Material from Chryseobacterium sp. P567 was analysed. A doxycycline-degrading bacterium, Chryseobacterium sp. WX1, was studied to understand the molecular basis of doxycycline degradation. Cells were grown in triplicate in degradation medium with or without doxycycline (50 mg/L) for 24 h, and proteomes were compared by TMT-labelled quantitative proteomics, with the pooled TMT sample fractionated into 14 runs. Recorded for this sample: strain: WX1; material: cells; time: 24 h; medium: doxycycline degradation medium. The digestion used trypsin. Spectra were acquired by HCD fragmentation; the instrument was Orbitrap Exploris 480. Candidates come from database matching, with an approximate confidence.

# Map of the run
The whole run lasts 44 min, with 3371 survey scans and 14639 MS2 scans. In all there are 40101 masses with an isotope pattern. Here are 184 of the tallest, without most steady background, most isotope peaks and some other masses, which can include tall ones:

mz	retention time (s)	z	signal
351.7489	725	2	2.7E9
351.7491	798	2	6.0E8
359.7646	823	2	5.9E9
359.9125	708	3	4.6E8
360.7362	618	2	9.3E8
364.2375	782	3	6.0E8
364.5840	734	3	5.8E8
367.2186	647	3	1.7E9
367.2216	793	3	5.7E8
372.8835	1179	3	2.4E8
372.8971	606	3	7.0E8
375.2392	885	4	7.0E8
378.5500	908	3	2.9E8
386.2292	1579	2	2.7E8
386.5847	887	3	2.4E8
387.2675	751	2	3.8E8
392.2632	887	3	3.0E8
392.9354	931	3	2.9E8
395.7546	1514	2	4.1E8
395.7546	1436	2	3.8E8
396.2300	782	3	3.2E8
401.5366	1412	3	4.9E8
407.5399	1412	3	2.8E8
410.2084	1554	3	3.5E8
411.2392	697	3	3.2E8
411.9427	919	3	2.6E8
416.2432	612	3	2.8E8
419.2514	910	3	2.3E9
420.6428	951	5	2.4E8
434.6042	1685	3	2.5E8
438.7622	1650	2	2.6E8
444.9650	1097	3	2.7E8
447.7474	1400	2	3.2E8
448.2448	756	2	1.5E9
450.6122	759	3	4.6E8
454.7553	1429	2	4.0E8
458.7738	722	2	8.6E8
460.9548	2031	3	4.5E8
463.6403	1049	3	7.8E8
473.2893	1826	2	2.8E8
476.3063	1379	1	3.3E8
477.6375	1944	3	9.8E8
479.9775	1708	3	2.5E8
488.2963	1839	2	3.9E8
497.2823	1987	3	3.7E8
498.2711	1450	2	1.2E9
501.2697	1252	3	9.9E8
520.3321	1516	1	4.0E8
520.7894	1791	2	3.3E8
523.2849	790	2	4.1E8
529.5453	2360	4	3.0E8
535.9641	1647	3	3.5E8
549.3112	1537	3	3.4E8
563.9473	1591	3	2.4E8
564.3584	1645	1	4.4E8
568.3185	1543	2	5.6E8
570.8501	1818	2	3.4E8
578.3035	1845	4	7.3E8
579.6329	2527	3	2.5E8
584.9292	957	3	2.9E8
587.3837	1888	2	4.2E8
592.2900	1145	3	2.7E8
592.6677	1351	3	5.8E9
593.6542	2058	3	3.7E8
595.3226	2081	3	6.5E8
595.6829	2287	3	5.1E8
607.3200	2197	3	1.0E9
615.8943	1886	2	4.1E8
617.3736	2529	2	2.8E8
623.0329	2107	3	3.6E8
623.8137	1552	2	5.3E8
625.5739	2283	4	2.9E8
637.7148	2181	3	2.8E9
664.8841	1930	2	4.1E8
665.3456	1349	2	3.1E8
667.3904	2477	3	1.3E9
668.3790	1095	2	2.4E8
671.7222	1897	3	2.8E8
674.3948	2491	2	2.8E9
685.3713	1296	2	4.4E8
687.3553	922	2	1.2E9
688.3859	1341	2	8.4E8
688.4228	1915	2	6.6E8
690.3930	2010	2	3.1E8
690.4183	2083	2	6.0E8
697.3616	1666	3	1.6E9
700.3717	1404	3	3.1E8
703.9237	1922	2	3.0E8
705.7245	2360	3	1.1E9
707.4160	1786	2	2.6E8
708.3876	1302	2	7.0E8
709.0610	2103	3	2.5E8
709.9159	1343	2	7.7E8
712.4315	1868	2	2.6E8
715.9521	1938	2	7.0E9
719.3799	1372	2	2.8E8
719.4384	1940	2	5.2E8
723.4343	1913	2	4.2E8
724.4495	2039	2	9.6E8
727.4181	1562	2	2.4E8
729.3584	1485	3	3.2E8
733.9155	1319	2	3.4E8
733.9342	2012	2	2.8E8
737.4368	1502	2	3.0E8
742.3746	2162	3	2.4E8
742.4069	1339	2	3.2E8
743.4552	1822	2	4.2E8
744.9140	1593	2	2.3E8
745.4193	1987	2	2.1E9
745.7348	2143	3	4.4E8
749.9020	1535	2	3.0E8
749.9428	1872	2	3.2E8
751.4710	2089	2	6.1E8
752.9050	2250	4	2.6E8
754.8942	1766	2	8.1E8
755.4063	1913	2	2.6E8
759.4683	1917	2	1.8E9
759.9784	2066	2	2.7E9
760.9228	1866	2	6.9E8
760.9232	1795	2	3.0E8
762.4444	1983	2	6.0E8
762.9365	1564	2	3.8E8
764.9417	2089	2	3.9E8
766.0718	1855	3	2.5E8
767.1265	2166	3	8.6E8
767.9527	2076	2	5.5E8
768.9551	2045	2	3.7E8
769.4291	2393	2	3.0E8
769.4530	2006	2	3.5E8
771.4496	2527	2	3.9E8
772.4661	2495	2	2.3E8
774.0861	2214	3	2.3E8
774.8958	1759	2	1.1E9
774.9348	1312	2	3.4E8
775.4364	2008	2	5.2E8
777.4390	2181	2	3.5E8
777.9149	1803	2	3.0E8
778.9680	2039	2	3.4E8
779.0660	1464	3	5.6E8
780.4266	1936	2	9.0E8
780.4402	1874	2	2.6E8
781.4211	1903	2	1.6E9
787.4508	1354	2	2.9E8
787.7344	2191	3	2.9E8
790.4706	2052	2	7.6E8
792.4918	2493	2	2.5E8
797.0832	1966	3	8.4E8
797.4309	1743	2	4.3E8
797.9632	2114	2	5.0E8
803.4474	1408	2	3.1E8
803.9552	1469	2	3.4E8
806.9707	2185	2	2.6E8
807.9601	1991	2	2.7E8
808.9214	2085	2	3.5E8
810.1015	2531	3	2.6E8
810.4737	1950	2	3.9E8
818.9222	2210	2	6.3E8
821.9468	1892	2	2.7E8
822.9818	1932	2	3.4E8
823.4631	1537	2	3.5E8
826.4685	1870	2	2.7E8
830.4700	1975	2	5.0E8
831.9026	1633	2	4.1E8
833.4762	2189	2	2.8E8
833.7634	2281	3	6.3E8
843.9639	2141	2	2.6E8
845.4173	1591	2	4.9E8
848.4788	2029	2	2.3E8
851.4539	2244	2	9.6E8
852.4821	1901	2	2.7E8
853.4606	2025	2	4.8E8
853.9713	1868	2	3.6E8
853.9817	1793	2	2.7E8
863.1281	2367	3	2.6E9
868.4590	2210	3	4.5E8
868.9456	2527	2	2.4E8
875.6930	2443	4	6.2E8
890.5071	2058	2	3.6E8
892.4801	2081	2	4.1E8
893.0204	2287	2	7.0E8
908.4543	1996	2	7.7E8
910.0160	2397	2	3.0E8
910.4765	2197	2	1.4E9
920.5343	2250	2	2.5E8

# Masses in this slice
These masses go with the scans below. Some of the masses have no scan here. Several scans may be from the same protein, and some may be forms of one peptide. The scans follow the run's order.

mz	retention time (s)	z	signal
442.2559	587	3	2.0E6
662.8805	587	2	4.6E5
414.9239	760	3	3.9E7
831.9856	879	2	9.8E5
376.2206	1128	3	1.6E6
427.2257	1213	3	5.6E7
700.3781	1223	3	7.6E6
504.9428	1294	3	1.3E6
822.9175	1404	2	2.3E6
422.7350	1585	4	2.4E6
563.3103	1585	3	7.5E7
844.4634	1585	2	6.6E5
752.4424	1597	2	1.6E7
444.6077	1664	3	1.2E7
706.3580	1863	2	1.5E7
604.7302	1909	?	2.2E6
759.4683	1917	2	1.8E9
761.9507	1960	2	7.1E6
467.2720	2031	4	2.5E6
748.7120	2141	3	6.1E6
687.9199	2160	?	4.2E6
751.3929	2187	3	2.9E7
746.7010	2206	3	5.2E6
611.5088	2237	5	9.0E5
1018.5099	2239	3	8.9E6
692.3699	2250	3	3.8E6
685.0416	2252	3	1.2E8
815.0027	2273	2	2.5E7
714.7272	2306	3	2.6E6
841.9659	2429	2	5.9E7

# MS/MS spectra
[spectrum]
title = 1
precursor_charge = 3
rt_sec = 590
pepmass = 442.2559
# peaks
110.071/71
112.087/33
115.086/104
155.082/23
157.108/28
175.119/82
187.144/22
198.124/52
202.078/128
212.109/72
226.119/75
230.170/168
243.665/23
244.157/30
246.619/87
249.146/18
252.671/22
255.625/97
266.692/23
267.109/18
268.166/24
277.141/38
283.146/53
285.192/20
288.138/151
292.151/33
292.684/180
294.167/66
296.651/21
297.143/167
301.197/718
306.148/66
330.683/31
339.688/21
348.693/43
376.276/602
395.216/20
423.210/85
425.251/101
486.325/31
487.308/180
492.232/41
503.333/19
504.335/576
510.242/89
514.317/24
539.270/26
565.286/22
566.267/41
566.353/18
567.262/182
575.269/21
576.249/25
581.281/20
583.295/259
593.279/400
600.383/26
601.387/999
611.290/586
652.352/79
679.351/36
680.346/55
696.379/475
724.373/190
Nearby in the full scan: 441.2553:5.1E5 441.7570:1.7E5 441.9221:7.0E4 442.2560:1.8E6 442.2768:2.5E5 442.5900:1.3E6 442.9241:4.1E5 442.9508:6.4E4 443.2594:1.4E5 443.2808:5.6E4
Candidate sequences: {"RHESTIPQK[+229.1629]": 0.99}
Source protein: DUF1015 domain-containing protein (EU348_21265, A0A411DT80, Chryseobacterium indologenes)
Annotated peaks: 601.387: y_3, 301.197: y_3^2, 376.276: y_1, 611.290: b_5, 504.335: y_2, 696.379: a_6, 593.279: b_5-H2O, 583.295: a_5, 724.373: b_6, 292.684: y_3-NH3^2, 487.308: y_2-NH3, 230.170: cleaved tag, 297.143: b_5-H2O^2, 255.625: b_4^2, 510.242: b_4, 246.619: b_4-H2O^2, 423.210: b_3, 226.119: int PQ, 212.109: b_3^2, 110.071: imm(H), 306.148: b_5^2, 294.167: b_2, 198.124: int PQ-CO, 492.232: b_4-H2O, 277.141: b_2-NH3, 112.087: imm(R-NH3), 486.325: y_2-H2O, 244.157: y_2-NH3^2, 252.671: y_2^2, 395.216: a_3, 267.109: int HE

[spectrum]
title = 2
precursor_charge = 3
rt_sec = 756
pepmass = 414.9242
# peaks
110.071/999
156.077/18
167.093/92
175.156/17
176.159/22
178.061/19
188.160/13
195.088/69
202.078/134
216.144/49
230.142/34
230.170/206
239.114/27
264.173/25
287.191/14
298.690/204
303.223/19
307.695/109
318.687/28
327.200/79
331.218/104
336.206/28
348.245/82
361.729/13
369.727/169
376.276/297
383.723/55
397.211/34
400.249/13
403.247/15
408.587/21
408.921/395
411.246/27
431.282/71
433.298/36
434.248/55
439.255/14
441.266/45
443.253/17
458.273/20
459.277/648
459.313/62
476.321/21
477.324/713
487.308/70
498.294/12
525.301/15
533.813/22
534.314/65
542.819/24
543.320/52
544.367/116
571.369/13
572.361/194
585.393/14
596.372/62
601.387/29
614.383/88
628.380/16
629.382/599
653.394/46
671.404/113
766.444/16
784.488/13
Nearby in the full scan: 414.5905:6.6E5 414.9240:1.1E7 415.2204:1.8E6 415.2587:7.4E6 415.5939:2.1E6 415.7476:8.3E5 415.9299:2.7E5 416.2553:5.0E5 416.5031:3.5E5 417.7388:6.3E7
Candidate sequences: {"[+229.1629]-TQIGHTK[+229.1629]": 0.99}
Source protein: SDR family NAD(P)-dependent oxidoreductase (EU348_06880, A0A411DKQ0, Chryseobacterium indologenes)
Annotated peaks: 110.071: imm(H), 477.324: y_2, 459.277: b_2, 629.382: b_4, 408.921: parent-H2O^3, 376.276: y_1, 230.170: cleaved tag, 298.690: y_3-H2O^2, 572.361: b_3, 544.367: a_3, 671.404: y_4, 307.695: y_3^2, 331.218: b_1, 167.093: int GH-CO, 614.383: y_3, 327.200: y_4-H2O^2, 431.282: a_2, 195.088: int GH, 459.313: y_2-H2O, 596.372: y_3-H2O, 383.723: b_5^2, 434.248: b_6^2, 653.394: y_4-H2O, 441.266: b_2-H2O, 601.387: a_4, 336.206: y_4^2, 239.114: int HT, 303.223: a_1, 766.444: b_5, 784.488: y_5

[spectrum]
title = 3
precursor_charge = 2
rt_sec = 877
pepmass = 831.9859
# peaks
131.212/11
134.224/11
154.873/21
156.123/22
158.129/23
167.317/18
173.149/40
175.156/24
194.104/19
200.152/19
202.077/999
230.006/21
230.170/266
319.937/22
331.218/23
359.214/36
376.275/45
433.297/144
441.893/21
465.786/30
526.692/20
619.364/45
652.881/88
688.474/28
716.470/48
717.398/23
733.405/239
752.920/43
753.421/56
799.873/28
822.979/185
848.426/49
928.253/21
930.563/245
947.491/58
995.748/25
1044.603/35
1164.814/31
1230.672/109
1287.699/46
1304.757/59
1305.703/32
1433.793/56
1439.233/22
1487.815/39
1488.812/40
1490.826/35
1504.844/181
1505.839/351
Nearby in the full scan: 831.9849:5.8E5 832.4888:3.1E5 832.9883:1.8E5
Candidate sequences: {"[+229.1629]-EK[+229.1629]VDNGEGK[+229.1629]": 0.95}
Source protein: DUF1015 domain-containing protein (EU348_21265, A0A411DT80, Chryseobacterium indologenes)
Annotated peaks: 230.170: cleaved tag, 930.563: b_4, 733.405: y_5, 822.979: parent-H2O^2, 433.297: y_2, 1230.672: b_7, 652.881: y_8^2, 1304.757: y_8, 947.491: y_7, 848.426: y_6, 716.470: b_2, 1287.699: b_8, 376.275: y_1, 619.364: y_4, 359.214: b_1, 1044.603: b_5, 465.786: b_4^2, 688.474: a_2, 331.218: a_1

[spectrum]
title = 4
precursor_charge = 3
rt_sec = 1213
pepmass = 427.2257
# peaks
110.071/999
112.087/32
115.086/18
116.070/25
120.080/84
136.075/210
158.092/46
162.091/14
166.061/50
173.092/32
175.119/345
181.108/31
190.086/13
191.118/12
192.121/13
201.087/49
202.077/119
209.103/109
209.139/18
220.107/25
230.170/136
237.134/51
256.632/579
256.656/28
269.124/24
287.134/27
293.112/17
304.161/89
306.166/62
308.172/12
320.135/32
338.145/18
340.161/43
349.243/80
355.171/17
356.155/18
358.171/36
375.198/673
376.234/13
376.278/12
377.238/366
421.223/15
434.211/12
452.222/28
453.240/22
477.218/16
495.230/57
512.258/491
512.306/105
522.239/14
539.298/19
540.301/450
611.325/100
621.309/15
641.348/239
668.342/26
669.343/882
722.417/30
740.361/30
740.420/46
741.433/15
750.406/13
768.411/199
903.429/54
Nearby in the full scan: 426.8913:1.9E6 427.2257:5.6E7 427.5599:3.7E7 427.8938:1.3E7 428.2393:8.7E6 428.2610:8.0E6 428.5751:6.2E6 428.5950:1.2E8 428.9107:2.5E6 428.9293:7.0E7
Candidate sequences: {"[+229.1629]-FYEVHAER": 0.99}
Source protein: Nucleoside diphosphate kinase (ndk, A0A0N0IW66, Chryseobacterium indologenes)
Annotated peaks: 110.071: imm(H), 669.343: b_3, 375.198: y_3, 256.632: y_4^2, 512.258: y_4, 540.301: b_2, 377.238: b_1, 175.119: y_1, 641.348: a_3, 136.075: imm(Y), 768.411: b_4, 230.170: cleaved tag, 209.103: int HA, 512.306: a_2, 611.325: y_5, 304.161: y_2, 120.080: imm(F), 349.243: a_1, 306.166: y_5^2, 495.230: y_4-NH3, 903.429: y_7, 237.134: int VH, 201.087: int AE, 158.092: y_1-NH3, 740.420: a_4, 358.171: y_3-NH3, 173.092: int AE-CO, 320.135: int HAE-H2O, 112.087: imm(R-NH3), 181.108: int HA-CO, 740.361: y_6, 452.222: y_7^2, 287.134: y_2-NH3, 453.240: b_5^2, 209.139: int VH-CO, 338.145: int HAE, 293.112: int YE, 421.223: parent-H2O^3, 750.406: b_4-H2O, 308.172: int VHA

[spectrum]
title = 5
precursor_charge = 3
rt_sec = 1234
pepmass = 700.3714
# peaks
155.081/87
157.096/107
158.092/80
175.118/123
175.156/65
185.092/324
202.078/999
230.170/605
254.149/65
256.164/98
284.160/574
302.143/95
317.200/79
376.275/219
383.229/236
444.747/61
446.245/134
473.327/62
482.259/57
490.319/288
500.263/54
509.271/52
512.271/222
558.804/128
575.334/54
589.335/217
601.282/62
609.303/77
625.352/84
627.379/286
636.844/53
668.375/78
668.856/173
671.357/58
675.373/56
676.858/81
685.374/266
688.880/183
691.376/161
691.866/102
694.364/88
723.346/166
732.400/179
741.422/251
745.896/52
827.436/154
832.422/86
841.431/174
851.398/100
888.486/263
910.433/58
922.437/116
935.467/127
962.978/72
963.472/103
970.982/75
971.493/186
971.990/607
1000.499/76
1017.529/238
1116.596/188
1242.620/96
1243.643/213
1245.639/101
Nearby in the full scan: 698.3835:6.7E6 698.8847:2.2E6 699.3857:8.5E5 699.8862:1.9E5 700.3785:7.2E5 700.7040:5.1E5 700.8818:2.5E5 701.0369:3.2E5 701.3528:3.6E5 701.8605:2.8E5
Candidate sequences: {"[+229.1629]-SEYNPK[+229.1629]ATNMSVSGR": 0.99}
Source protein: OmpA-like domain-containing protein (EU348_01860, A0A411DI26, Chryseobacterium indologenes)
Annotated peaks: 230.170: cleaved tag, 589.335: b_6^2, 688.880: y_11^2, 732.400: b_9^2, 841.431: b_11^2, 723.346: b_4, 827.436: y_13^2, 446.245: b_2, 175.118: y_1, 922.437: y_9, 963.472: b_14^2 iso1, 851.398: y_8, 302.143: y_3-NH3, 694.364: parent-H2O^3, 832.422: b_11-H2O^2, 158.092: y_1-NH3, 317.200: b_1, 609.303: b_3, 962.978: b_14^2, 675.373: b_8^2, 745.896: y_12^2

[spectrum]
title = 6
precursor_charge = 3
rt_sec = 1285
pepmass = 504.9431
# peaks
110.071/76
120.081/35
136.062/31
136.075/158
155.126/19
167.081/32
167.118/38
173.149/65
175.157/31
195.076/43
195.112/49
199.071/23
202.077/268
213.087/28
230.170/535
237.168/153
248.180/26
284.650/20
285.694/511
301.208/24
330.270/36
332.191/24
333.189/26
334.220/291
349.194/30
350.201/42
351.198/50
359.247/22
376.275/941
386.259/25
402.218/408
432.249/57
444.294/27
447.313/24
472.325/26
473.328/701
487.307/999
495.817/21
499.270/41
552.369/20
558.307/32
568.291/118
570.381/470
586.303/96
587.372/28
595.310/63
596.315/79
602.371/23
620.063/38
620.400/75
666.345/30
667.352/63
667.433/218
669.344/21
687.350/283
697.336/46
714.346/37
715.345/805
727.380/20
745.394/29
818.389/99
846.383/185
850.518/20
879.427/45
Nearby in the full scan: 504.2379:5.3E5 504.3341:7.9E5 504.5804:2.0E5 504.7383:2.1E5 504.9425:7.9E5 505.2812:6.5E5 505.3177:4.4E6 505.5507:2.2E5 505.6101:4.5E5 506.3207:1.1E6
Candidate sequences: {"[+229.1629]-GDPSEMPPPK[+229.1629]": 0.99}
Source protein: Glucosidase (EU348_14800, A0A411DPU0, Chryseobacterium indologenes)
Annotated peaks: 376.275: y_1, 715.345: b_5, 473.328: y_2, 230.170: cleaved tag, 285.694: y_3^2, 570.381: y_3, 402.218: b_2, 334.220: y_4^2, 687.350: a_5, 667.433: y_4, 846.383: b_6, 237.168: y_2^2, 568.291: b_4-H2O, 818.389: a_6, 586.303: b_4, 195.112: int PP, 697.336: b_5-H2O, 499.270: b_3, 167.118: int PP-CO, 558.307: a_4, 213.087: int DP, 359.247: y_1-NH3, 552.369: y_3-H2O

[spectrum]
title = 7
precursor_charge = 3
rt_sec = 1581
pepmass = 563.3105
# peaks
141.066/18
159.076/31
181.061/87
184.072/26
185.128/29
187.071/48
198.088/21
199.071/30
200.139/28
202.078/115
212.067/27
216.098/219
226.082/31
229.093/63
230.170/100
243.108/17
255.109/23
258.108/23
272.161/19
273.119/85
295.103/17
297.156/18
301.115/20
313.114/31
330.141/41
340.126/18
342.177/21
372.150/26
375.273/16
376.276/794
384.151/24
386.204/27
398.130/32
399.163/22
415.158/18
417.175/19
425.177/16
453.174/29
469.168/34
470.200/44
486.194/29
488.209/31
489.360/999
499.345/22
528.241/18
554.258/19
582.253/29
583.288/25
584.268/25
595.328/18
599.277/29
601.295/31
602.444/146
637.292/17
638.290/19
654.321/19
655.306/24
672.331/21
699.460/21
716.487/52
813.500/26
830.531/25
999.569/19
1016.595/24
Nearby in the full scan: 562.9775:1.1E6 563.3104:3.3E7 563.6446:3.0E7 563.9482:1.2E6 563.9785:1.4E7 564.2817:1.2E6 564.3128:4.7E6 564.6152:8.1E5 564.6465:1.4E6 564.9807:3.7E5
Candidate sequences: {"SQNSALAGENNLLK[+229.1629]": 0.99}
Source protein: OmpA-like domain-containing protein (EU348_01860, A0A411DI26, Chryseobacterium indologenes)
Annotated peaks: 489.360: y_2, 376.276: y_1, 216.098: b_2, 602.444: y_3, 230.170: cleaved tag, 273.119: int NSA, 229.093: int NN, 716.487: y_4, 187.071: int GE, 470.200: b_5-H2O, 330.141: b_3, 601.295: b_6, 488.209: b_5, 159.076: int SA, 313.114: b_3-NH3, 199.071: b_2-NH3, 185.128: int AL, 386.204: int NSAL, 372.150: int AGEN, 813.500: y_5-NH3, 584.268: b_6-NH3, 583.288: b_6-H2O, 830.531: y_5, 1016.595: y_7, 655.306: b_7-NH3, 255.109: int NSA-H2O, 258.108: int AGE, 399.163: b_4-H2O, 699.460: y_4-NH3, 198.088: b_2-H2O, 342.177: int NNL, 672.331: b_7, 301.115: int GEN, 272.161: int SAL, 999.569: y_7-NH3, 654.321: b_7-H2O, 417.175: b_4, 141.066: int SA-H2O, 415.158: int GENN, 243.108: int QN

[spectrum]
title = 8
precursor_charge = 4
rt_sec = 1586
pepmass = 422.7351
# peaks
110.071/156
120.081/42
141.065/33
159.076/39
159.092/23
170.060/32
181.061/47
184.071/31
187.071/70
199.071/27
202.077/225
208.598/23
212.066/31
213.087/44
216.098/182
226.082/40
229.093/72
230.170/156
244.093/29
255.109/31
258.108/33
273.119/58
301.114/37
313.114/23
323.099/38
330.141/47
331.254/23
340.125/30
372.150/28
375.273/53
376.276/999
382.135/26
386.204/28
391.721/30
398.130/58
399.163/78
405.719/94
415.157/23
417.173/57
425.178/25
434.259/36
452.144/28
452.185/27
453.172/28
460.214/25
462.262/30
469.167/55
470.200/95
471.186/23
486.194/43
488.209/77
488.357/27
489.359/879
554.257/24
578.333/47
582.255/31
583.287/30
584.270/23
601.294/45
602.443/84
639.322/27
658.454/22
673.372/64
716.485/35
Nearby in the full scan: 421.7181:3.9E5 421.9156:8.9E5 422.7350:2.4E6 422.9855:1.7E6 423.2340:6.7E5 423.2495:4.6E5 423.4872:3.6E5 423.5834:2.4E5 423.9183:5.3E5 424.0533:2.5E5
Same neutral mass as scan 7, at another charge and at about the same time. Shared peaks include scan 7's b_3, b_4, b_5, b_6, y_1, y_2, y_3 and y_4.
Candidate sequences: {"SQNSALAGENNLLK[+229.1629]": 0.99}
Source protein: OmpA-like domain-containing protein (EU348_01860, A0A411DI26, Chryseobacterium indologenes)
Annotated peaks: 376.276: y_1, 489.359: y_2, 216.098: b_2, 230.170: cleaved tag, 470.200: b_5-H2O, 602.443: y_3, 399.163: b_4-H2O, 488.209: b_5, 229.093: int NN, 187.071: int GE, 273.119: int NSA, 417.173: b_4, 330.141: b_3, 601.294: b_6, 226.082: int EN-H2O, 159.076: int SA, 301.114: int GEN, 716.485: y_4, 258.108: int AGE, 141.065: int SA-H2O, 255.109: int NSA-H2O, 583.287: b_6-H2O, 244.093: int EN, 386.204: int NSAL, 372.150: int AGEN, 199.071: b_2-NH3, 460.214: a_5, 584.270: b_6-NH3, 313.114: b_3-NH3, 415.157: int GENN, 471.186: b_5-NH3

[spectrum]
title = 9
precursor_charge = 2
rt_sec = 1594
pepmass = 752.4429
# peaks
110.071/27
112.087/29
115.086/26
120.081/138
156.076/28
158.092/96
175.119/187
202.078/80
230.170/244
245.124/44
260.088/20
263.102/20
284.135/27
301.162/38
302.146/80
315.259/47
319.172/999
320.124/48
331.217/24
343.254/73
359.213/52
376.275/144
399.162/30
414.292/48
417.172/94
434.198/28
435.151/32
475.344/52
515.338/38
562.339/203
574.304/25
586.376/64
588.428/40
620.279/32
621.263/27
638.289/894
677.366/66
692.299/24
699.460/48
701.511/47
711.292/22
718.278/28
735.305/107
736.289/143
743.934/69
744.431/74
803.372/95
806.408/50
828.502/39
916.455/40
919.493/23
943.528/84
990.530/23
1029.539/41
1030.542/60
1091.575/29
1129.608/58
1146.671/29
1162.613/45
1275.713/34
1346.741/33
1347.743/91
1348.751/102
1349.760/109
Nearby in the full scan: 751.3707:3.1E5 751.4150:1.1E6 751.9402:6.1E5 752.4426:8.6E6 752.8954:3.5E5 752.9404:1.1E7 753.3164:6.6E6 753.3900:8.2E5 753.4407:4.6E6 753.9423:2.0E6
Candidate sequences: {"[+229.1629]-ESQNDILVK[+229.1629]": 0.90}
Source protein: a variant or close relative of Glucosidase (EU348_14800, A0A411DPU0, Chryseobacterium indologenes)
Annotated peaks: 230.170: cleaved tag, 376.275: y_1, 803.372: b_5, 744.431: parent-NH3^2 iso1, 743.934: parent-NH3^2, 359.213: b_1, 475.344: y_2, 701.511: y_4, 1029.539: b_7, 916.455: b_6, 588.428: y_3, 574.304: b_3, 331.217: a_1

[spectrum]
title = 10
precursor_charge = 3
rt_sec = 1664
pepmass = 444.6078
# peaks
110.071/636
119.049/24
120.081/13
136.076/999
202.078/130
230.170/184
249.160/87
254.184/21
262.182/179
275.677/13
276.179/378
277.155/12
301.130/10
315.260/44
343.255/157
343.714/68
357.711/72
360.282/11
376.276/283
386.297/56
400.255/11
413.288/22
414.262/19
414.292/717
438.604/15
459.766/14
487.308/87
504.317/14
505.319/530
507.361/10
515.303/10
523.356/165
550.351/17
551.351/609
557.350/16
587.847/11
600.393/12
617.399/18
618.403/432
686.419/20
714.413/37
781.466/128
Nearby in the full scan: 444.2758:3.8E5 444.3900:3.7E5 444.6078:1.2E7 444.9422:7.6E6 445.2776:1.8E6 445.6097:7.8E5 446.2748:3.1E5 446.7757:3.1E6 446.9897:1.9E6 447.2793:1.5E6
Candidate sequences: {"[+229.1629]-LAHYLEK[+229.1629]": 0.99}
Source protein: DUF1015 domain-containing protein (EU348_21265, A0A411DT80, Chryseobacterium indologenes)
Annotated peaks: 136.076: imm(Y), 414.292: b_2, 110.071: imm(H), 551.351: b_3, 505.319: y_2, 618.403: y_3, 276.179: b_3^2, 376.276: y_1, 230.170: cleaved tag, 523.356: a_3, 343.255: b_1, 781.466: y_4, 249.160: int YL-CO, 487.308: y_2-H2O, 357.711: b_4^2, 386.297: a_2, 315.260: a_1, 714.413: b_4, 686.419: a_4, 438.604: parent-H2O^3, 459.766: y_5^2, 277.155: int YL, 600.393: y_3-H2O, 301.130: int HY

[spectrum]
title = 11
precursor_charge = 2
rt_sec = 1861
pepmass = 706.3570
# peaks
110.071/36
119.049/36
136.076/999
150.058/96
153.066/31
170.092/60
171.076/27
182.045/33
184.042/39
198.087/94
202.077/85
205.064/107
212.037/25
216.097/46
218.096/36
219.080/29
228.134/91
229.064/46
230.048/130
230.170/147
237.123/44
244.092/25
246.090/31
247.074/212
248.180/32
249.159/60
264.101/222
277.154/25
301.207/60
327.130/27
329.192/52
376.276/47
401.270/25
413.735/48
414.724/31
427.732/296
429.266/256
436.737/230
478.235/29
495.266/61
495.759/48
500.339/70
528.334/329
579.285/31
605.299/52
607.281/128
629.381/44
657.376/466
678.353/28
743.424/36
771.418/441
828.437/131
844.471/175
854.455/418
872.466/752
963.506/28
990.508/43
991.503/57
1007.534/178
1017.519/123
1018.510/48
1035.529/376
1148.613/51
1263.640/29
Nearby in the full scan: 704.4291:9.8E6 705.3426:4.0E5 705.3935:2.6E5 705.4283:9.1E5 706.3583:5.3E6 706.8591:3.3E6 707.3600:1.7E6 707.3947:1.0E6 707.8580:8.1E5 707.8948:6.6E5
Candidate sequences: {"[+229.1629]-AQVENTYINM": 0.99}
Source protein: DUF1015 domain-containing protein (EU348_21265, A0A411DT80, Chryseobacterium indologenes)
Annotated peaks: 136.076: imm(Y), 872.466: b_6, 657.376: b_4, 771.418: b_5, 854.455: b_6-H2O, 1035.529: b_7, 528.334: b_3, 429.266: b_2, 264.101: y_2, 247.074: y_2-NH3, 1007.534: a_7, 844.471: a_6, 230.170: cleaved tag, 1017.519: b_7-H2O, 150.058: y_1, 198.087: int NT-H2O, 228.134: int QV, 500.339: a_3, 249.159: int YI-CO, 301.207: b_1, 1148.613: b_8, 1018.510: b_7-NH3, 216.097: int NT, 629.381: a_4, 743.424: a_5, 246.090: y_2-H2O, 401.270: a_2, 244.092: int EN, 277.154: int YI

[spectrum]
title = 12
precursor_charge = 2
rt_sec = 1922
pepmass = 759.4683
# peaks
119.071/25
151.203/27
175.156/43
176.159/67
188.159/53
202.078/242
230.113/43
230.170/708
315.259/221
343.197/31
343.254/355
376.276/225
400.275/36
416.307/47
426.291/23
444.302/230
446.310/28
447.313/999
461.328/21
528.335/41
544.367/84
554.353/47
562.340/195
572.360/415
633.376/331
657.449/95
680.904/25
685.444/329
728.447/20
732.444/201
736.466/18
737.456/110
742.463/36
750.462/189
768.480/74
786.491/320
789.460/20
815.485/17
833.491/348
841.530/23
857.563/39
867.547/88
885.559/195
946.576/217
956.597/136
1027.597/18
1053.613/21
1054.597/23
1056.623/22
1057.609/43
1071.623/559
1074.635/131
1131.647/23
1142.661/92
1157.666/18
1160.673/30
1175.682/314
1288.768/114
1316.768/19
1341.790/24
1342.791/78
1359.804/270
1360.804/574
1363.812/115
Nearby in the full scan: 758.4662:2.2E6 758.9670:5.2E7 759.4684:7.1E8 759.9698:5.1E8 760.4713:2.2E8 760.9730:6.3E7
Candidate sequences: {"[+229.1629]-LTQLTVADAK[+229.1629]": 0.99}
Source protein: Nucleoside diphosphate kinase (ndk, A0A0N0IW66, Chryseobacterium indologenes)
Annotated peaks: 447.313: y_2, 230.170: cleaved tag, 1071.623: b_8, 572.360: b_3, 343.254: b_1, 833.491: y_6, 633.376: y_4, 685.444: b_4, 786.491: b_5, 1175.682: y_9, 444.302: b_2, 376.276: y_1, 315.259: a_1, 946.576: y_7, 732.444: y_5, 562.340: y_3, 885.559: b_6, 750.462: parent-H2O^2, 956.597: b_7, 1074.635: y_8, 657.449: a_4, 1142.661: b_9, 867.547: b_6-H2O, 544.367: a_3, 768.480: b_5-H2O, 554.353: b_3-H2O, 416.307: a_2, 230.113: int TQ, 1057.609: y_8-NH3, 857.563: a_6, 343.197: int TQL, 426.291: b_2-H2O, 1054.597: b_8-NH3, 1056.623: y_8-H2O, 1053.613: b_8-H2O, 1157.666: y_9-H2O, 815.485: y_6-H2O

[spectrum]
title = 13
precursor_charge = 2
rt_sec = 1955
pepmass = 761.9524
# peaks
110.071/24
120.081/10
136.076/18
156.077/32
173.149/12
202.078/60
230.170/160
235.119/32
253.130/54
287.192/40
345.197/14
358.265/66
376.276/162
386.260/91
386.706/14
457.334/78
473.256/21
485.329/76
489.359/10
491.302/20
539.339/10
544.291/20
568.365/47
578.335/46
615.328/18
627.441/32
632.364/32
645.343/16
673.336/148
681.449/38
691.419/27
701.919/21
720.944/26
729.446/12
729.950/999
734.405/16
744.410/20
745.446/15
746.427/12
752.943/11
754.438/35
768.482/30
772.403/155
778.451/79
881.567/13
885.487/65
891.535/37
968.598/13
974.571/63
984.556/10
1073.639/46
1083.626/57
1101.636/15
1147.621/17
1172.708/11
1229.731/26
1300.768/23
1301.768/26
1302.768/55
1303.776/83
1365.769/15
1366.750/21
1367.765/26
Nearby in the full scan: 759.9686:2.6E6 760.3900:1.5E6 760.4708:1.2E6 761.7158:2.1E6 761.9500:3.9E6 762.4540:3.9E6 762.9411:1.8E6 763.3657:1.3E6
Candidate sequences: {"[+229.1629]-GVVM[+15.9949]ISLSDK[+229.1629]": 0.99}
Source protein: OmpA-like domain-containing protein (EU348_01860, A0A411DI26, Chryseobacterium indologenes)
Annotated peaks: 729.950: parent-CH4SO^2, 376.276: y_1, 230.170: cleaved tag, 386.260: b_2, 778.451: y_5, 457.334: a_3, 485.329: b_3, 358.265: a_2, 974.571: y_7-CH4SO, 1083.626: b_9-CH4SO, 568.365: b_4-CH4SO, 578.335: y_3, 1073.639: y_8-CH4SO, 287.192: b_1, 681.449: b_5-CH4SO, 891.535: y_6, 632.364: b_4, 768.482: b_6-CH4SO, 691.419: y_4, 491.302: y_2, 1147.621: b_9, 745.446: b_5, 968.598: b_8-CH4SO, 881.567: b_7-CH4SO, 752.943: parent-H2O^2, 1172.708: y_9-CH4SO

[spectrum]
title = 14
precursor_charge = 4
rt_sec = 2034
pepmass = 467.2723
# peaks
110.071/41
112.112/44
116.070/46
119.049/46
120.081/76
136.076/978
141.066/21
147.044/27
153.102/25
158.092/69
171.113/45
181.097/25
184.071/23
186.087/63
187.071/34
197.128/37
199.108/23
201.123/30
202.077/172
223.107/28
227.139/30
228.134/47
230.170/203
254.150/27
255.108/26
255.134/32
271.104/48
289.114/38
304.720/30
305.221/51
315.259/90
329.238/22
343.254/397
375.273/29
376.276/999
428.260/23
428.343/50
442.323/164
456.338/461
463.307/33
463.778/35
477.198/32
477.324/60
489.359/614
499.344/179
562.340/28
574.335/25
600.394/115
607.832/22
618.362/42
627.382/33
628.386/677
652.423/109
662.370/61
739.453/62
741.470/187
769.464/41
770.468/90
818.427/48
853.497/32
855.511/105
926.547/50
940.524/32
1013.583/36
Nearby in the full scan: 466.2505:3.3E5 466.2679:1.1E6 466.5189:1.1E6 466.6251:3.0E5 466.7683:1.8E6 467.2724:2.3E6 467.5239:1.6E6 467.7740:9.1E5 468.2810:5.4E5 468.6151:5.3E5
Candidate sequences: {"[+229.1629]-LVGEINASNSYIK[+229.1629]": 0.99}
Source protein: OmpA-like domain-containing protein (EU348_01860, A0A411DI26, Chryseobacterium indologenes)
Annotated peaks: 376.276: y_1, 136.076: imm(Y), 628.386: b_4, 489.359: y_2, 343.254: b_1, 230.170: cleaved tag, 741.470: b_5, 499.344: b_3, 442.323: b_2, 600.394: a_4, 652.423: y_3, 855.511: b_6, 315.259: a_1, 158.092: int NA-CO, 186.087: int NA, 739.453: y_4, 926.547: b_7, 271.104: int SNS-H2O, 228.134: int IN, 289.114: int SNS, 1013.583: b_8, 187.071: int GE, 853.497: y_5, 940.524: y_6

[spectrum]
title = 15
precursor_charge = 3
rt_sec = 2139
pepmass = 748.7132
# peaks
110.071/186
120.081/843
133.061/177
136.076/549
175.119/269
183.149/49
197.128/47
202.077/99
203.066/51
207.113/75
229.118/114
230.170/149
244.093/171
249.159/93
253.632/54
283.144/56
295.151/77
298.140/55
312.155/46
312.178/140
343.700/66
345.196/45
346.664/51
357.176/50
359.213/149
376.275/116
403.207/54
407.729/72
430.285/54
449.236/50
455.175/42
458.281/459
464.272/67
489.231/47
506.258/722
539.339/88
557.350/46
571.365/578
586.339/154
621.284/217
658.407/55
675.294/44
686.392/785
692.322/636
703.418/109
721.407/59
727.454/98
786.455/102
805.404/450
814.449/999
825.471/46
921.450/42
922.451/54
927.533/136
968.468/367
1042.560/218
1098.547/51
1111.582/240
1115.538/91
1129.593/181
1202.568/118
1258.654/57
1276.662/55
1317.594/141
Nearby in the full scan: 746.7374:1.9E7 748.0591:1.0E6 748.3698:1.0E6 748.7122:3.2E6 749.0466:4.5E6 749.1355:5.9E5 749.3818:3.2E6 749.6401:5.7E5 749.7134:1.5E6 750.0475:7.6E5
Candidate sequences: {"[+229.1629]-EVIDQIDSFYIADGHHR": 0.99}
Source protein: DUF1015 domain-containing protein (EU348_21265, A0A411DT80, Chryseobacterium indologenes)
Annotated peaks: 814.449: b_5, 120.081: imm(F), 686.392: b_4, 506.258: y_4, 692.322: y_6, 571.365: b_3, 136.076: imm(Y), 458.281: b_2, 805.404: y_7, 968.468: y_8, 175.119: y_1, 1111.582: b_8-H2O, 1042.560: b_7, 621.284: y_5, 110.071: imm(H), 1129.593: b_8, 244.093: int DQ, 230.170: cleaved tag, 359.213: b_1, 1317.594: y_11, 312.178: y_2, 927.533: b_6, 1202.568: y_10, 229.118: int ID, 786.455: a_5, 1115.538: y_9, 295.151: y_2-NH3, 1258.654: b_9-H2O, 1276.662: b_9, 253.632: y_4^2, 430.285: a_2, 403.207: y_7^2, 203.066: int DS, 346.664: y_6^2, 449.236: y_3, 357.176: int IDQ, 489.231: y_4-NH3, 675.294: y_6-NH3

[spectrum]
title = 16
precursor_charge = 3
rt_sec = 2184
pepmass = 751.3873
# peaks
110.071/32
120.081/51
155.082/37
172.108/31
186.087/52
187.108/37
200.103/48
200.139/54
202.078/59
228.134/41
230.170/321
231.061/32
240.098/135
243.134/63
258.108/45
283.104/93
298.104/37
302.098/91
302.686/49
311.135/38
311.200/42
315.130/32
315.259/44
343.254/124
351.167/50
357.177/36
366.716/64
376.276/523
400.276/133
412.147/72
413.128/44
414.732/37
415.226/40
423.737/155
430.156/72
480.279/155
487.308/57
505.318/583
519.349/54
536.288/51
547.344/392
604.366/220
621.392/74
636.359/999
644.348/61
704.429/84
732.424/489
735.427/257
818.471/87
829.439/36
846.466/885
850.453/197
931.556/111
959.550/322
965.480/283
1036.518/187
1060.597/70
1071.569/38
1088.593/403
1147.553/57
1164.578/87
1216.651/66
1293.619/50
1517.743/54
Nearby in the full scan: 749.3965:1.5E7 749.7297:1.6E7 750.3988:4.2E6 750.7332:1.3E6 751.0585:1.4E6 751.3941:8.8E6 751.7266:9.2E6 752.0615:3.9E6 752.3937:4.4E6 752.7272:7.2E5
Candidate sequences: {"[+229.1629]-IGFGQNLEQADDVMEK[+229.1629]": 0.90}
Source protein: SDR family NAD(P)-dependent oxidoreductase (EU348_06880, A0A411DKQ0, Chryseobacterium indologenes)
Annotated peaks: 636.359: y_3, 846.466: b_6, 505.318: y_2, 376.276: y_1, 732.424: b_5, 1088.593: b_8, 547.344: b_3, 959.550: b_7, 230.170: cleaved tag, 965.480: y_6, 735.427: y_4, 604.366: b_4, 850.453: y_5, 1036.518: y_7, 240.098: int EQ-H2O, 400.276: b_2, 343.254: b_1, 931.556: a_7, 302.098: int ADD, 1164.578: y_8, 818.471: a_6, 704.429: a_5, 430.156: int QADD, 1060.597: a_8, 1216.651: b_9, 243.134: int LE, 1147.553: y_8-NH3, 487.308: y_2-H2O, 519.349: a_3, 200.139: int NL-CO, 1517.743: b_12, 186.087: int GQ, 120.081: imm(F), 1293.619: y_9, 200.103: int QA, 258.108: int EQ, 315.259: a_1, 228.134: int NL, 1071.569: b_8-NH3, 357.177: int NLE, 829.439: b_6-NH3, 315.130: int QAD, 231.061: int DD, 172.108: int QA-CO

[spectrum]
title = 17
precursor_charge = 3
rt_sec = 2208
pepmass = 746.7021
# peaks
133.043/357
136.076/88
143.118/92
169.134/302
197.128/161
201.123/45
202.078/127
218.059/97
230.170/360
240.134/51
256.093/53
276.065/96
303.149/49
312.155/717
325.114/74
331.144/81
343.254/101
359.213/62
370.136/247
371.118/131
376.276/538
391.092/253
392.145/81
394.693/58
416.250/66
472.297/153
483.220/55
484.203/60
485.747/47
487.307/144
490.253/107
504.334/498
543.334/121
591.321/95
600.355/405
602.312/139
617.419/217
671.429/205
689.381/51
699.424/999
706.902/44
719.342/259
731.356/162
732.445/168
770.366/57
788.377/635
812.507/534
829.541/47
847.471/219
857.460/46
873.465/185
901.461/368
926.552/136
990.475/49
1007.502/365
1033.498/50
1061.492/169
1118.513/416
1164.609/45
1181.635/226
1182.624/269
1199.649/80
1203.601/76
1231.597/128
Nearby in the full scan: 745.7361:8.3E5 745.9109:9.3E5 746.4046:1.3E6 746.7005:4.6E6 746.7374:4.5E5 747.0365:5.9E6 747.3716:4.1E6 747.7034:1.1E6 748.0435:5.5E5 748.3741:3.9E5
Candidate sequences: {"[+229.1629]-WGEEGIC[+57.0215]GIC[+57.0215]DDLQK[+229.1629]": 0.99}
Source protein: Glucosidase (EU348_14800, A0A411DPU0, Chryseobacterium indologenes)
Annotated peaks: 788.377: b_5, 376.276: y_1, 504.334: y_2, 1118.513: b_8, 901.461: b_6, 1007.502: y_6, 230.170: cleaved tag, 133.043: imm(C(cam)), 391.092: int C[+57.0215]DD, 847.471: y_5, 617.419: y_3, 873.465: a_6, 1061.492: b_7, 732.445: y_4, 731.356: b_4, 487.307: y_2-NH3, 602.312: b_3, 1231.597: b_9, 331.144: int GIC[+57.0215], 1203.601: a_9, 416.250: b_1, 770.366: b_5-H2O, 1033.498: a_7, 990.475: y_6-NH3

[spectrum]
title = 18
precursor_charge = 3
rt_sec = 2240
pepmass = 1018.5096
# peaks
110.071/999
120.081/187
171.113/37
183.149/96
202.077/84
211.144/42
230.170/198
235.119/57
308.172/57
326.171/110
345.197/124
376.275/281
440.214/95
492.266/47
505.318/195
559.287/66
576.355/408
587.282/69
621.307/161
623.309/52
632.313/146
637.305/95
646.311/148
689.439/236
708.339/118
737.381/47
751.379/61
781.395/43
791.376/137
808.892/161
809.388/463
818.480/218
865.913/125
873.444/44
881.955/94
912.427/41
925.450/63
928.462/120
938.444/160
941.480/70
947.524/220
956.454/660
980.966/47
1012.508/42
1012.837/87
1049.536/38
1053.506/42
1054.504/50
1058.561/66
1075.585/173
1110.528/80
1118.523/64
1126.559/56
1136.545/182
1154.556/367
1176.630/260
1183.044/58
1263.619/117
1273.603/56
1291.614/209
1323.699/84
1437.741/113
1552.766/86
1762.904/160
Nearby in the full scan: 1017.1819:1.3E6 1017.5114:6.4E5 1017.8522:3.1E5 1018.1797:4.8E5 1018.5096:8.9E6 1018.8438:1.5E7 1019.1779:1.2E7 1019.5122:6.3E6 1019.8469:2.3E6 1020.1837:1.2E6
Candidate sequences: {"[+229.1629]-DFESTFPTHPLDNFTQEEIAEK[+229.1629]": 0.99}
Source protein: DUF1015 domain-containing protein (EU348_21265, A0A411DT80, Chryseobacterium indologenes)
Annotated peaks: 110.071: imm(H), 956.454: b_6, 809.388: b_5, 576.355: y_3, 1154.556: b_8, 376.275: y_1, 1176.630: y_8, 689.439: y_4, 947.524: y_6, 818.480: y_5, 1291.614: b_9, 230.170: cleaved tag, 505.318: y_2, 120.081: imm(F), 1136.545: b_8-H2O, 1075.585: y_7, 808.892: b_12^2, 621.307: b_3, 1762.904: y_13, 938.444: b_6-H2O, 646.311: b_9^2, 791.376: b_5-H2O, 865.913: b_13^2, 345.197: b_1, 928.462: a_6, 708.339: b_4, 1263.619: a_9, 1437.741: y_10, 326.171: int PLD, 183.149: int PL-CO, 637.305: b_9-H2O^2, 440.214: int PLDN, 881.955: y_13^2, 1012.837: parent-NH3^3, 1552.766: y_11, 1323.699: y_9, 941.480: y_14-H2O^2, 587.282: int PLDNF, 1058.561: y_7-NH3, 1118.523: b_17^2, 751.379: b_11^2, 1183.044: b_18^2, 235.119: int HP, 1126.559: a_8, 1273.603: b_9-H2O, 1054.504: b_7 iso1, 492.266: b_2, 980.966: b_15-H2O^2, 873.444: y_13-NH3^2, 781.395: a_5, 1053.506: b_7, 1012.508: parent-H2O^3, 211.144: int PL, 1049.536: y_16^2

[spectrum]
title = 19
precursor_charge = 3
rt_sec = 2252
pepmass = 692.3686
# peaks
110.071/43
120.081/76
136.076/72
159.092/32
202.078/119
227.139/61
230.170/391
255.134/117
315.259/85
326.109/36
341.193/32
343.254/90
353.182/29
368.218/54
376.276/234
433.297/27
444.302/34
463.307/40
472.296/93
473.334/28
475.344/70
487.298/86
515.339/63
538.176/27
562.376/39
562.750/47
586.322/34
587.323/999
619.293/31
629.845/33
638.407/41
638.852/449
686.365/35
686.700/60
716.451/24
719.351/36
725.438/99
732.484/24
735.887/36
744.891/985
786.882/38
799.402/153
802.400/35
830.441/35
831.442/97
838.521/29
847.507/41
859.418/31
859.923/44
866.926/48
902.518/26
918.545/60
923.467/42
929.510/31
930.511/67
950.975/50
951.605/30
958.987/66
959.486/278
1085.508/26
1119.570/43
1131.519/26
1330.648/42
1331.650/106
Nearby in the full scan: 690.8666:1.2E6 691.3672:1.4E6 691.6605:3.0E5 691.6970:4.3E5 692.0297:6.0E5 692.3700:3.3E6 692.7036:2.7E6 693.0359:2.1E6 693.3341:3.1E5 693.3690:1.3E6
Candidate sequences: {"[+229.1629]-IEDPDSSELISYVK[+229.1629], carrying a sodium ion in place of a proton (+21.982 Da) at an undetermined site": 0.90}
Source protein: DUF1015 domain-containing protein (EU348_21265, A0A411DT80, Chryseobacterium indologenes)
Annotated peaks: 587.323: b_3, 744.891: y_11^2, 638.852: y_9^2, 230.170: cleaved tag, 376.276: y_1, 799.402: b_5, 725.438: y_4, 472.296: b_2, 343.254: b_1, 315.259: a_1, 136.076: imm(Y), 475.344: y_2, 686.700: parent-H2O^3 iso1, 866.926: y_13^2, 638.407: y_3, 735.887: y_11-H2O^2, 686.365: parent-H2O^3, 802.400: y_12^2, 444.302: a_2, 629.845: y_9-H2O^2, 951.605: y_6, 838.521: y_5, 538.176: int PDSSE[+21.9819]

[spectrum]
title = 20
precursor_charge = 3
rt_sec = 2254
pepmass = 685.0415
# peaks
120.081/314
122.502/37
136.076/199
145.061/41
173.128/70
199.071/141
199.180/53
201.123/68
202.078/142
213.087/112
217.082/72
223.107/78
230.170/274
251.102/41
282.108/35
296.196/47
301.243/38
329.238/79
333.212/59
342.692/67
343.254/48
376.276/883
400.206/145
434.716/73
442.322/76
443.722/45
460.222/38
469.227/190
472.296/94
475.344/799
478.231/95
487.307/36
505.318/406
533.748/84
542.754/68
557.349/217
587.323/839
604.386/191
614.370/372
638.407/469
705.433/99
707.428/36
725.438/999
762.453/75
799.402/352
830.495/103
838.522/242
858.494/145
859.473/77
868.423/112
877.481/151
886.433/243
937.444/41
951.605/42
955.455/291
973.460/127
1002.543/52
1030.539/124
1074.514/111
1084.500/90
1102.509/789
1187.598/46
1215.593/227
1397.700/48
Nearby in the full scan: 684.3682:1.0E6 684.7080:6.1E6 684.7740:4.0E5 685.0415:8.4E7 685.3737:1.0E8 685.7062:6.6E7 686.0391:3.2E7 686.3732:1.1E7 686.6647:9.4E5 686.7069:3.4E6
Against scan 19, this peptide measures about 21.98 Da lighter. Shared peaks include scan 19's b_3, b_5, y_1, y_2, y_3, y_4, y_5 and y_6.
Candidate sequences: {"[+229.1629]-IEDPDSSELISYVK[+229.1629]": 0.99}
Source protein: DUF1015 domain-containing protein (EU348_21265, A0A411DT80, Chryseobacterium indologenes)
Annotated peaks: 725.438: y_4, 376.276: y_1, 587.323: b_3, 475.344: y_2, 1102.509: b_8, 638.407: y_3, 799.402: b_5, 955.455: b_7-H2O, 230.170: cleaved tag, 886.433: b_6, 838.522: y_5, 1215.593: b_9, 136.076: imm(Y), 199.071: int SE-H2O, 973.460: b_7, 868.423: b_6-H2O, 213.087: int DP, 1074.514: a_8, 472.296: b_2, 1084.500: b_8-H2O, 223.107: int SY-CO, 217.082: int SE, 173.128: int IS-CO, 201.123: int IS, 343.254: b_1, 1397.700: b_11-H2O, 1187.598: a_9, 951.605: y_6, 251.102: int SY, 707.428: y_4-H2O

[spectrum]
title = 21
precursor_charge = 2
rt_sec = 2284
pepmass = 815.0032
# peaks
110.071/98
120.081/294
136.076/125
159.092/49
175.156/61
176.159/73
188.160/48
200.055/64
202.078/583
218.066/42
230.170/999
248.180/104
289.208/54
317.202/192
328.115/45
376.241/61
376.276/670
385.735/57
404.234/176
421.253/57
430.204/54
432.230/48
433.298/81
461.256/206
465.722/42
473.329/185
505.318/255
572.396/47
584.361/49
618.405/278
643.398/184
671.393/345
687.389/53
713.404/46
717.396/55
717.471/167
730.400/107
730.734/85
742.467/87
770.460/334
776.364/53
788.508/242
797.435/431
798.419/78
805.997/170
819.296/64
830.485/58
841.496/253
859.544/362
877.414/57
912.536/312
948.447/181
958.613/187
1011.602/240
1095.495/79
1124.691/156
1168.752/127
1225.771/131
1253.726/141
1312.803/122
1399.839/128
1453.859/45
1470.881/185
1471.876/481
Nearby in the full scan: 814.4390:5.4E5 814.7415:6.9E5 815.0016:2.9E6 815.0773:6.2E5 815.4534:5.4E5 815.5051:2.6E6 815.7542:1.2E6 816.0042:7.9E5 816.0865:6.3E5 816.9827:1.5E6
Candidate sequences: {"[+229.1629]-SSGPIVAAVLEK[+229.1629]": 0.99}
Source protein: Nucleoside diphosphate kinase (ndk, A0A0N0IW66, Chryseobacterium indologenes)
Annotated peaks: 230.170: cleaved tag, 376.276: y_1, 859.544: y_6, 671.393: b_5, 770.460: b_6, 912.536: b_8, 618.405: y_3, 505.318: y_2, 841.496: b_7, 788.508: y_5, 1011.602: b_9, 461.256: b_3, 317.202: b_1, 958.613: y_7, 643.398: a_5, 404.234: b_2, 805.997: parent-H2O^2, 717.471: y_4, 1124.691: b_10, 1253.726: b_11, 1225.771: y_10, 1168.752: y_9, 1312.803: y_11, 742.467: a_6, 376.241: a_2, 289.208: a_1

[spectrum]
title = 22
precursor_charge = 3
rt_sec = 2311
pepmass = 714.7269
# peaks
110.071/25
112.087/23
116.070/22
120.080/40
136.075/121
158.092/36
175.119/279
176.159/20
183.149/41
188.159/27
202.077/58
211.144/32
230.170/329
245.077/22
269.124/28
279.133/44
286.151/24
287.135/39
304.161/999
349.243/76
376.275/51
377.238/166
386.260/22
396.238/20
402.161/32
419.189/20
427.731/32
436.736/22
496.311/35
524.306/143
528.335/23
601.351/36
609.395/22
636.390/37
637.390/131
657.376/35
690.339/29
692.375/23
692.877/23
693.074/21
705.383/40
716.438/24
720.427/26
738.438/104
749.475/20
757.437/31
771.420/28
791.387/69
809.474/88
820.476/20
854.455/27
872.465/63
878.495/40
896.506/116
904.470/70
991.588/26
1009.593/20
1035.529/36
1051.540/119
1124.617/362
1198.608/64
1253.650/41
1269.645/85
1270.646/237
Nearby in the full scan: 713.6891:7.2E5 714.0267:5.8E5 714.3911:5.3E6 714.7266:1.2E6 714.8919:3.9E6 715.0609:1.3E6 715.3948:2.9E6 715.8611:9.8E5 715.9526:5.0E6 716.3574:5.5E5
Against scan 11, the neutral mass is about 730.46 Da heavier. Recurring here: scan 11's b_3, b_4, b_5, b_6 and b_7.
Candidate sequences: {"[+229.1629]-AQVENTYINMIK[+229.1629]PY": 0.90}
Source protein: DUF1015 domain-containing protein (EU348_21265, A0A411DT80, Chryseobacterium indologenes)
Annotated peaks: 230.170: cleaved tag, 136.075: imm(Y), 872.465: b_6, 279.133: y_2, 636.390: y_3, 1035.529: b_7, 657.376: b_4, 771.420: b_5, 854.455: b_6-H2O, 528.335: b_3, 749.475: y_4

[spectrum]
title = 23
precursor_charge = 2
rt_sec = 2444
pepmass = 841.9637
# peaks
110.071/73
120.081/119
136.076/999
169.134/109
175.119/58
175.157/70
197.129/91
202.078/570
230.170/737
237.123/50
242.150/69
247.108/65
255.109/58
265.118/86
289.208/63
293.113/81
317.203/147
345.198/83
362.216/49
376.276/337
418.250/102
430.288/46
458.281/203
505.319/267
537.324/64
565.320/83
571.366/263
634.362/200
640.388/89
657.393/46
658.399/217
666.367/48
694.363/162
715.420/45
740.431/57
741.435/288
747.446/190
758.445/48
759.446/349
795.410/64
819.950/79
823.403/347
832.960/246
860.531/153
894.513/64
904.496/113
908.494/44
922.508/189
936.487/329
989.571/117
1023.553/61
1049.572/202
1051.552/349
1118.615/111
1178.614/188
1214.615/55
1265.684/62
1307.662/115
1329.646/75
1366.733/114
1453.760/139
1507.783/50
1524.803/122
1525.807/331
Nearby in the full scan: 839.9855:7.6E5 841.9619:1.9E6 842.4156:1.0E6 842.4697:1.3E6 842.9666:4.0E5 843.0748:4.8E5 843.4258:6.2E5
Candidate sequences: {"[+229.1629]-STFEELLEEK[+229.1629]": 0.99}
Source protein: DUF1015 domain-containing protein (EU348_21265, A0A411DT80, Chryseobacterium indologenes)
Annotated peaks: 230.170: cleaved tag, 823.403: b_5, 376.276: y_1, 936.487: b_6, 505.319: y_2, 832.960: parent-H2O^2, 1049.572: b_7, 634.362: y_3, 747.446: y_4, 1178.614: b_8, 694.363: b_4, 860.531: y_5, 317.203: b_1, 120.081: imm(F), 989.571: y_6, 1307.662: b_9, 1366.733: y_9, 1118.615: y_7, 418.250: b_2, 565.320: b_3, 795.410: a_5, 537.324: a_3, 289.208: a_1, 1265.684: y_8, 666.367: a_4, 908.494: a_6

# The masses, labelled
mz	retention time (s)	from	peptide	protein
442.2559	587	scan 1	RHESTIPQK[+229.1629]	DUF1015 domain-containing protein (A0A411DT80)
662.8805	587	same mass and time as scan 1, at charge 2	RHESTIPQK[+229.1629]	DUF1015 domain-containing protein (A0A411DT80)
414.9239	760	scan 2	[+229.1629]-TQIGHTK[+229.1629]	SDR family NAD(P)-dependent oxidoreductase (A0A411DKQ0)
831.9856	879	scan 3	[+229.1629]-EK[+229.1629]VDNGEGK[+229.1629]	DUF1015 domain-containing protein (A0A411DT80)
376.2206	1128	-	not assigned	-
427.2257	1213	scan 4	[+229.1629]-FYEVHAER	ndk
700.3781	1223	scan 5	[+229.1629]-SEYNPK[+229.1629]ATNMSVSGR	OmpA-like domain-containing protein (A0A411DI26)
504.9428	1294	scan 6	[+229.1629]-GDPSEMPPPK[+229.1629]	Glucosidase (A0A411DPU0)
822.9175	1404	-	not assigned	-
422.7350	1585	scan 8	SQNSALAGENNLLK[+229.1629]	OmpA-like domain-containing protein (A0A411DI26)
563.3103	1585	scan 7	SQNSALAGENNLLK[+229.1629]	OmpA-like domain-containing protein (A0A411DI26)
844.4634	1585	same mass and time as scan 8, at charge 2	SQNSALAGENNLLK[+229.1629]	OmpA-like domain-containing protein (A0A411DI26)
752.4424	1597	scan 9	[+229.1629]-ESQNDILVK[+229.1629]	a variant or close relative of Glucosidase (A0A411DPU0)
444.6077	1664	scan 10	[+229.1629]-LAHYLEK[+229.1629]	DUF1015 domain-containing protein (A0A411DT80)
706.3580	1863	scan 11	[+229.1629]-AQVENTYINM	DUF1015 domain-containing protein (A0A411DT80)
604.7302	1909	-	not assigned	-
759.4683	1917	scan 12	[+229.1629]-LTQLTVADAK[+229.1629]	ndk
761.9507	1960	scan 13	[+229.1629]-GVVM[+15.9949]ISLSDK[+229.1629]	OmpA-like domain-containing protein (A0A411DI26)
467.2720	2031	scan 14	[+229.1629]-LVGEINASNSYIK[+229.1629]	OmpA-like domain-containing protein (A0A411DI26)
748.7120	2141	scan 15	[+229.1629]-EVIDQIDSFYIADGHHR	DUF1015 domain-containing protein (A0A411DT80)
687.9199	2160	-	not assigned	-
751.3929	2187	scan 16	[+229.1629]-IGFGQNLEQADDVMEK[+229.1629]	SDR family NAD(P)-dependent oxidoreductase (A0A411DKQ0)
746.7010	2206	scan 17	[+229.1629]-WGEEGIC[+57.0215]GIC[+57.0215]DDLQK[+229.1629]	Glucosidase (A0A411DPU0)
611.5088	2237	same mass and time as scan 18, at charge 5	[+229.1629]-DFESTFPTHPLDNFTQEEIAEK[+229.1629]	DUF1015 domain-containing protein (A0A411DT80)
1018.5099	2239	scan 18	[+229.1629]-DFESTFPTHPLDNFTQEEIAEK[+229.1629]	DUF1015 domain-containing protein (A0A411DT80)
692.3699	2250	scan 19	[+229.1629]-IEDPDSSELISYVK[+229.1629], carrying a sodium ion in place of a proton (+21.982 Da) at an undetermined site	DUF1015 domain-containing protein (A0A411DT80)
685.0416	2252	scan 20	[+229.1629]-IEDPDSSELISYVK[+229.1629]	DUF1015 domain-containing protein (A0A411DT80)
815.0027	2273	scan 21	[+229.1629]-SSGPIVAAVLEK[+229.1629]	ndk
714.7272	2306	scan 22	[+229.1629]-AQVENTYINMIK[+229.1629]PY	DUF1015 domain-containing protein (A0A411DT80)
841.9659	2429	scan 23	[+229.1629]-STFEELLEEK[+229.1629]	DUF1015 domain-containing protein (A0A411DT80)

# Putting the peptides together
- Scans 1, 3, 10, 11, 15, 18, 19, 20, 22 and 23: 9 peptides of DUF1015 domain-containing protein (EU348_21265, A0A411DT80, Chryseobacterium indologenes). These scans cover residues 15-50, 67-76, 117-125, 129-135, 193-209, 335-348 and 361-369 of its 414 residues.
- Scans 2 and 16: 2 peptides of SDR family NAD(P)-dependent oxidoreductase (EU348_06880, A0A411DKQ0, Chryseobacterium indologenes). These scans cover residues 1000-1006 and 1813-1828 of its 2341 residues.
- Scans 4, 12 and 21: 3 peptides of Nucleoside diphosphate kinase (ndk, A0A0N0IW66, Chryseobacterium indologenes). These scans cover residues 38-47, 49-56 and 67-78 of its 138 residues.
- Scans 5, 7, 8, 13 and 14: 4 peptides of OmpA-like domain-containing protein (EU348_01860, A0A411DI26, Chryseobacterium indologenes). These scans cover residues 51-64, 91-103, 142-151 and 236-250 of its 277 residues.
- Scans 6, 9 and 17: 3 peptides of Glucosidase (EU348_14800, A0A411DPU0, Chryseobacterium indologenes) or of its close relatives.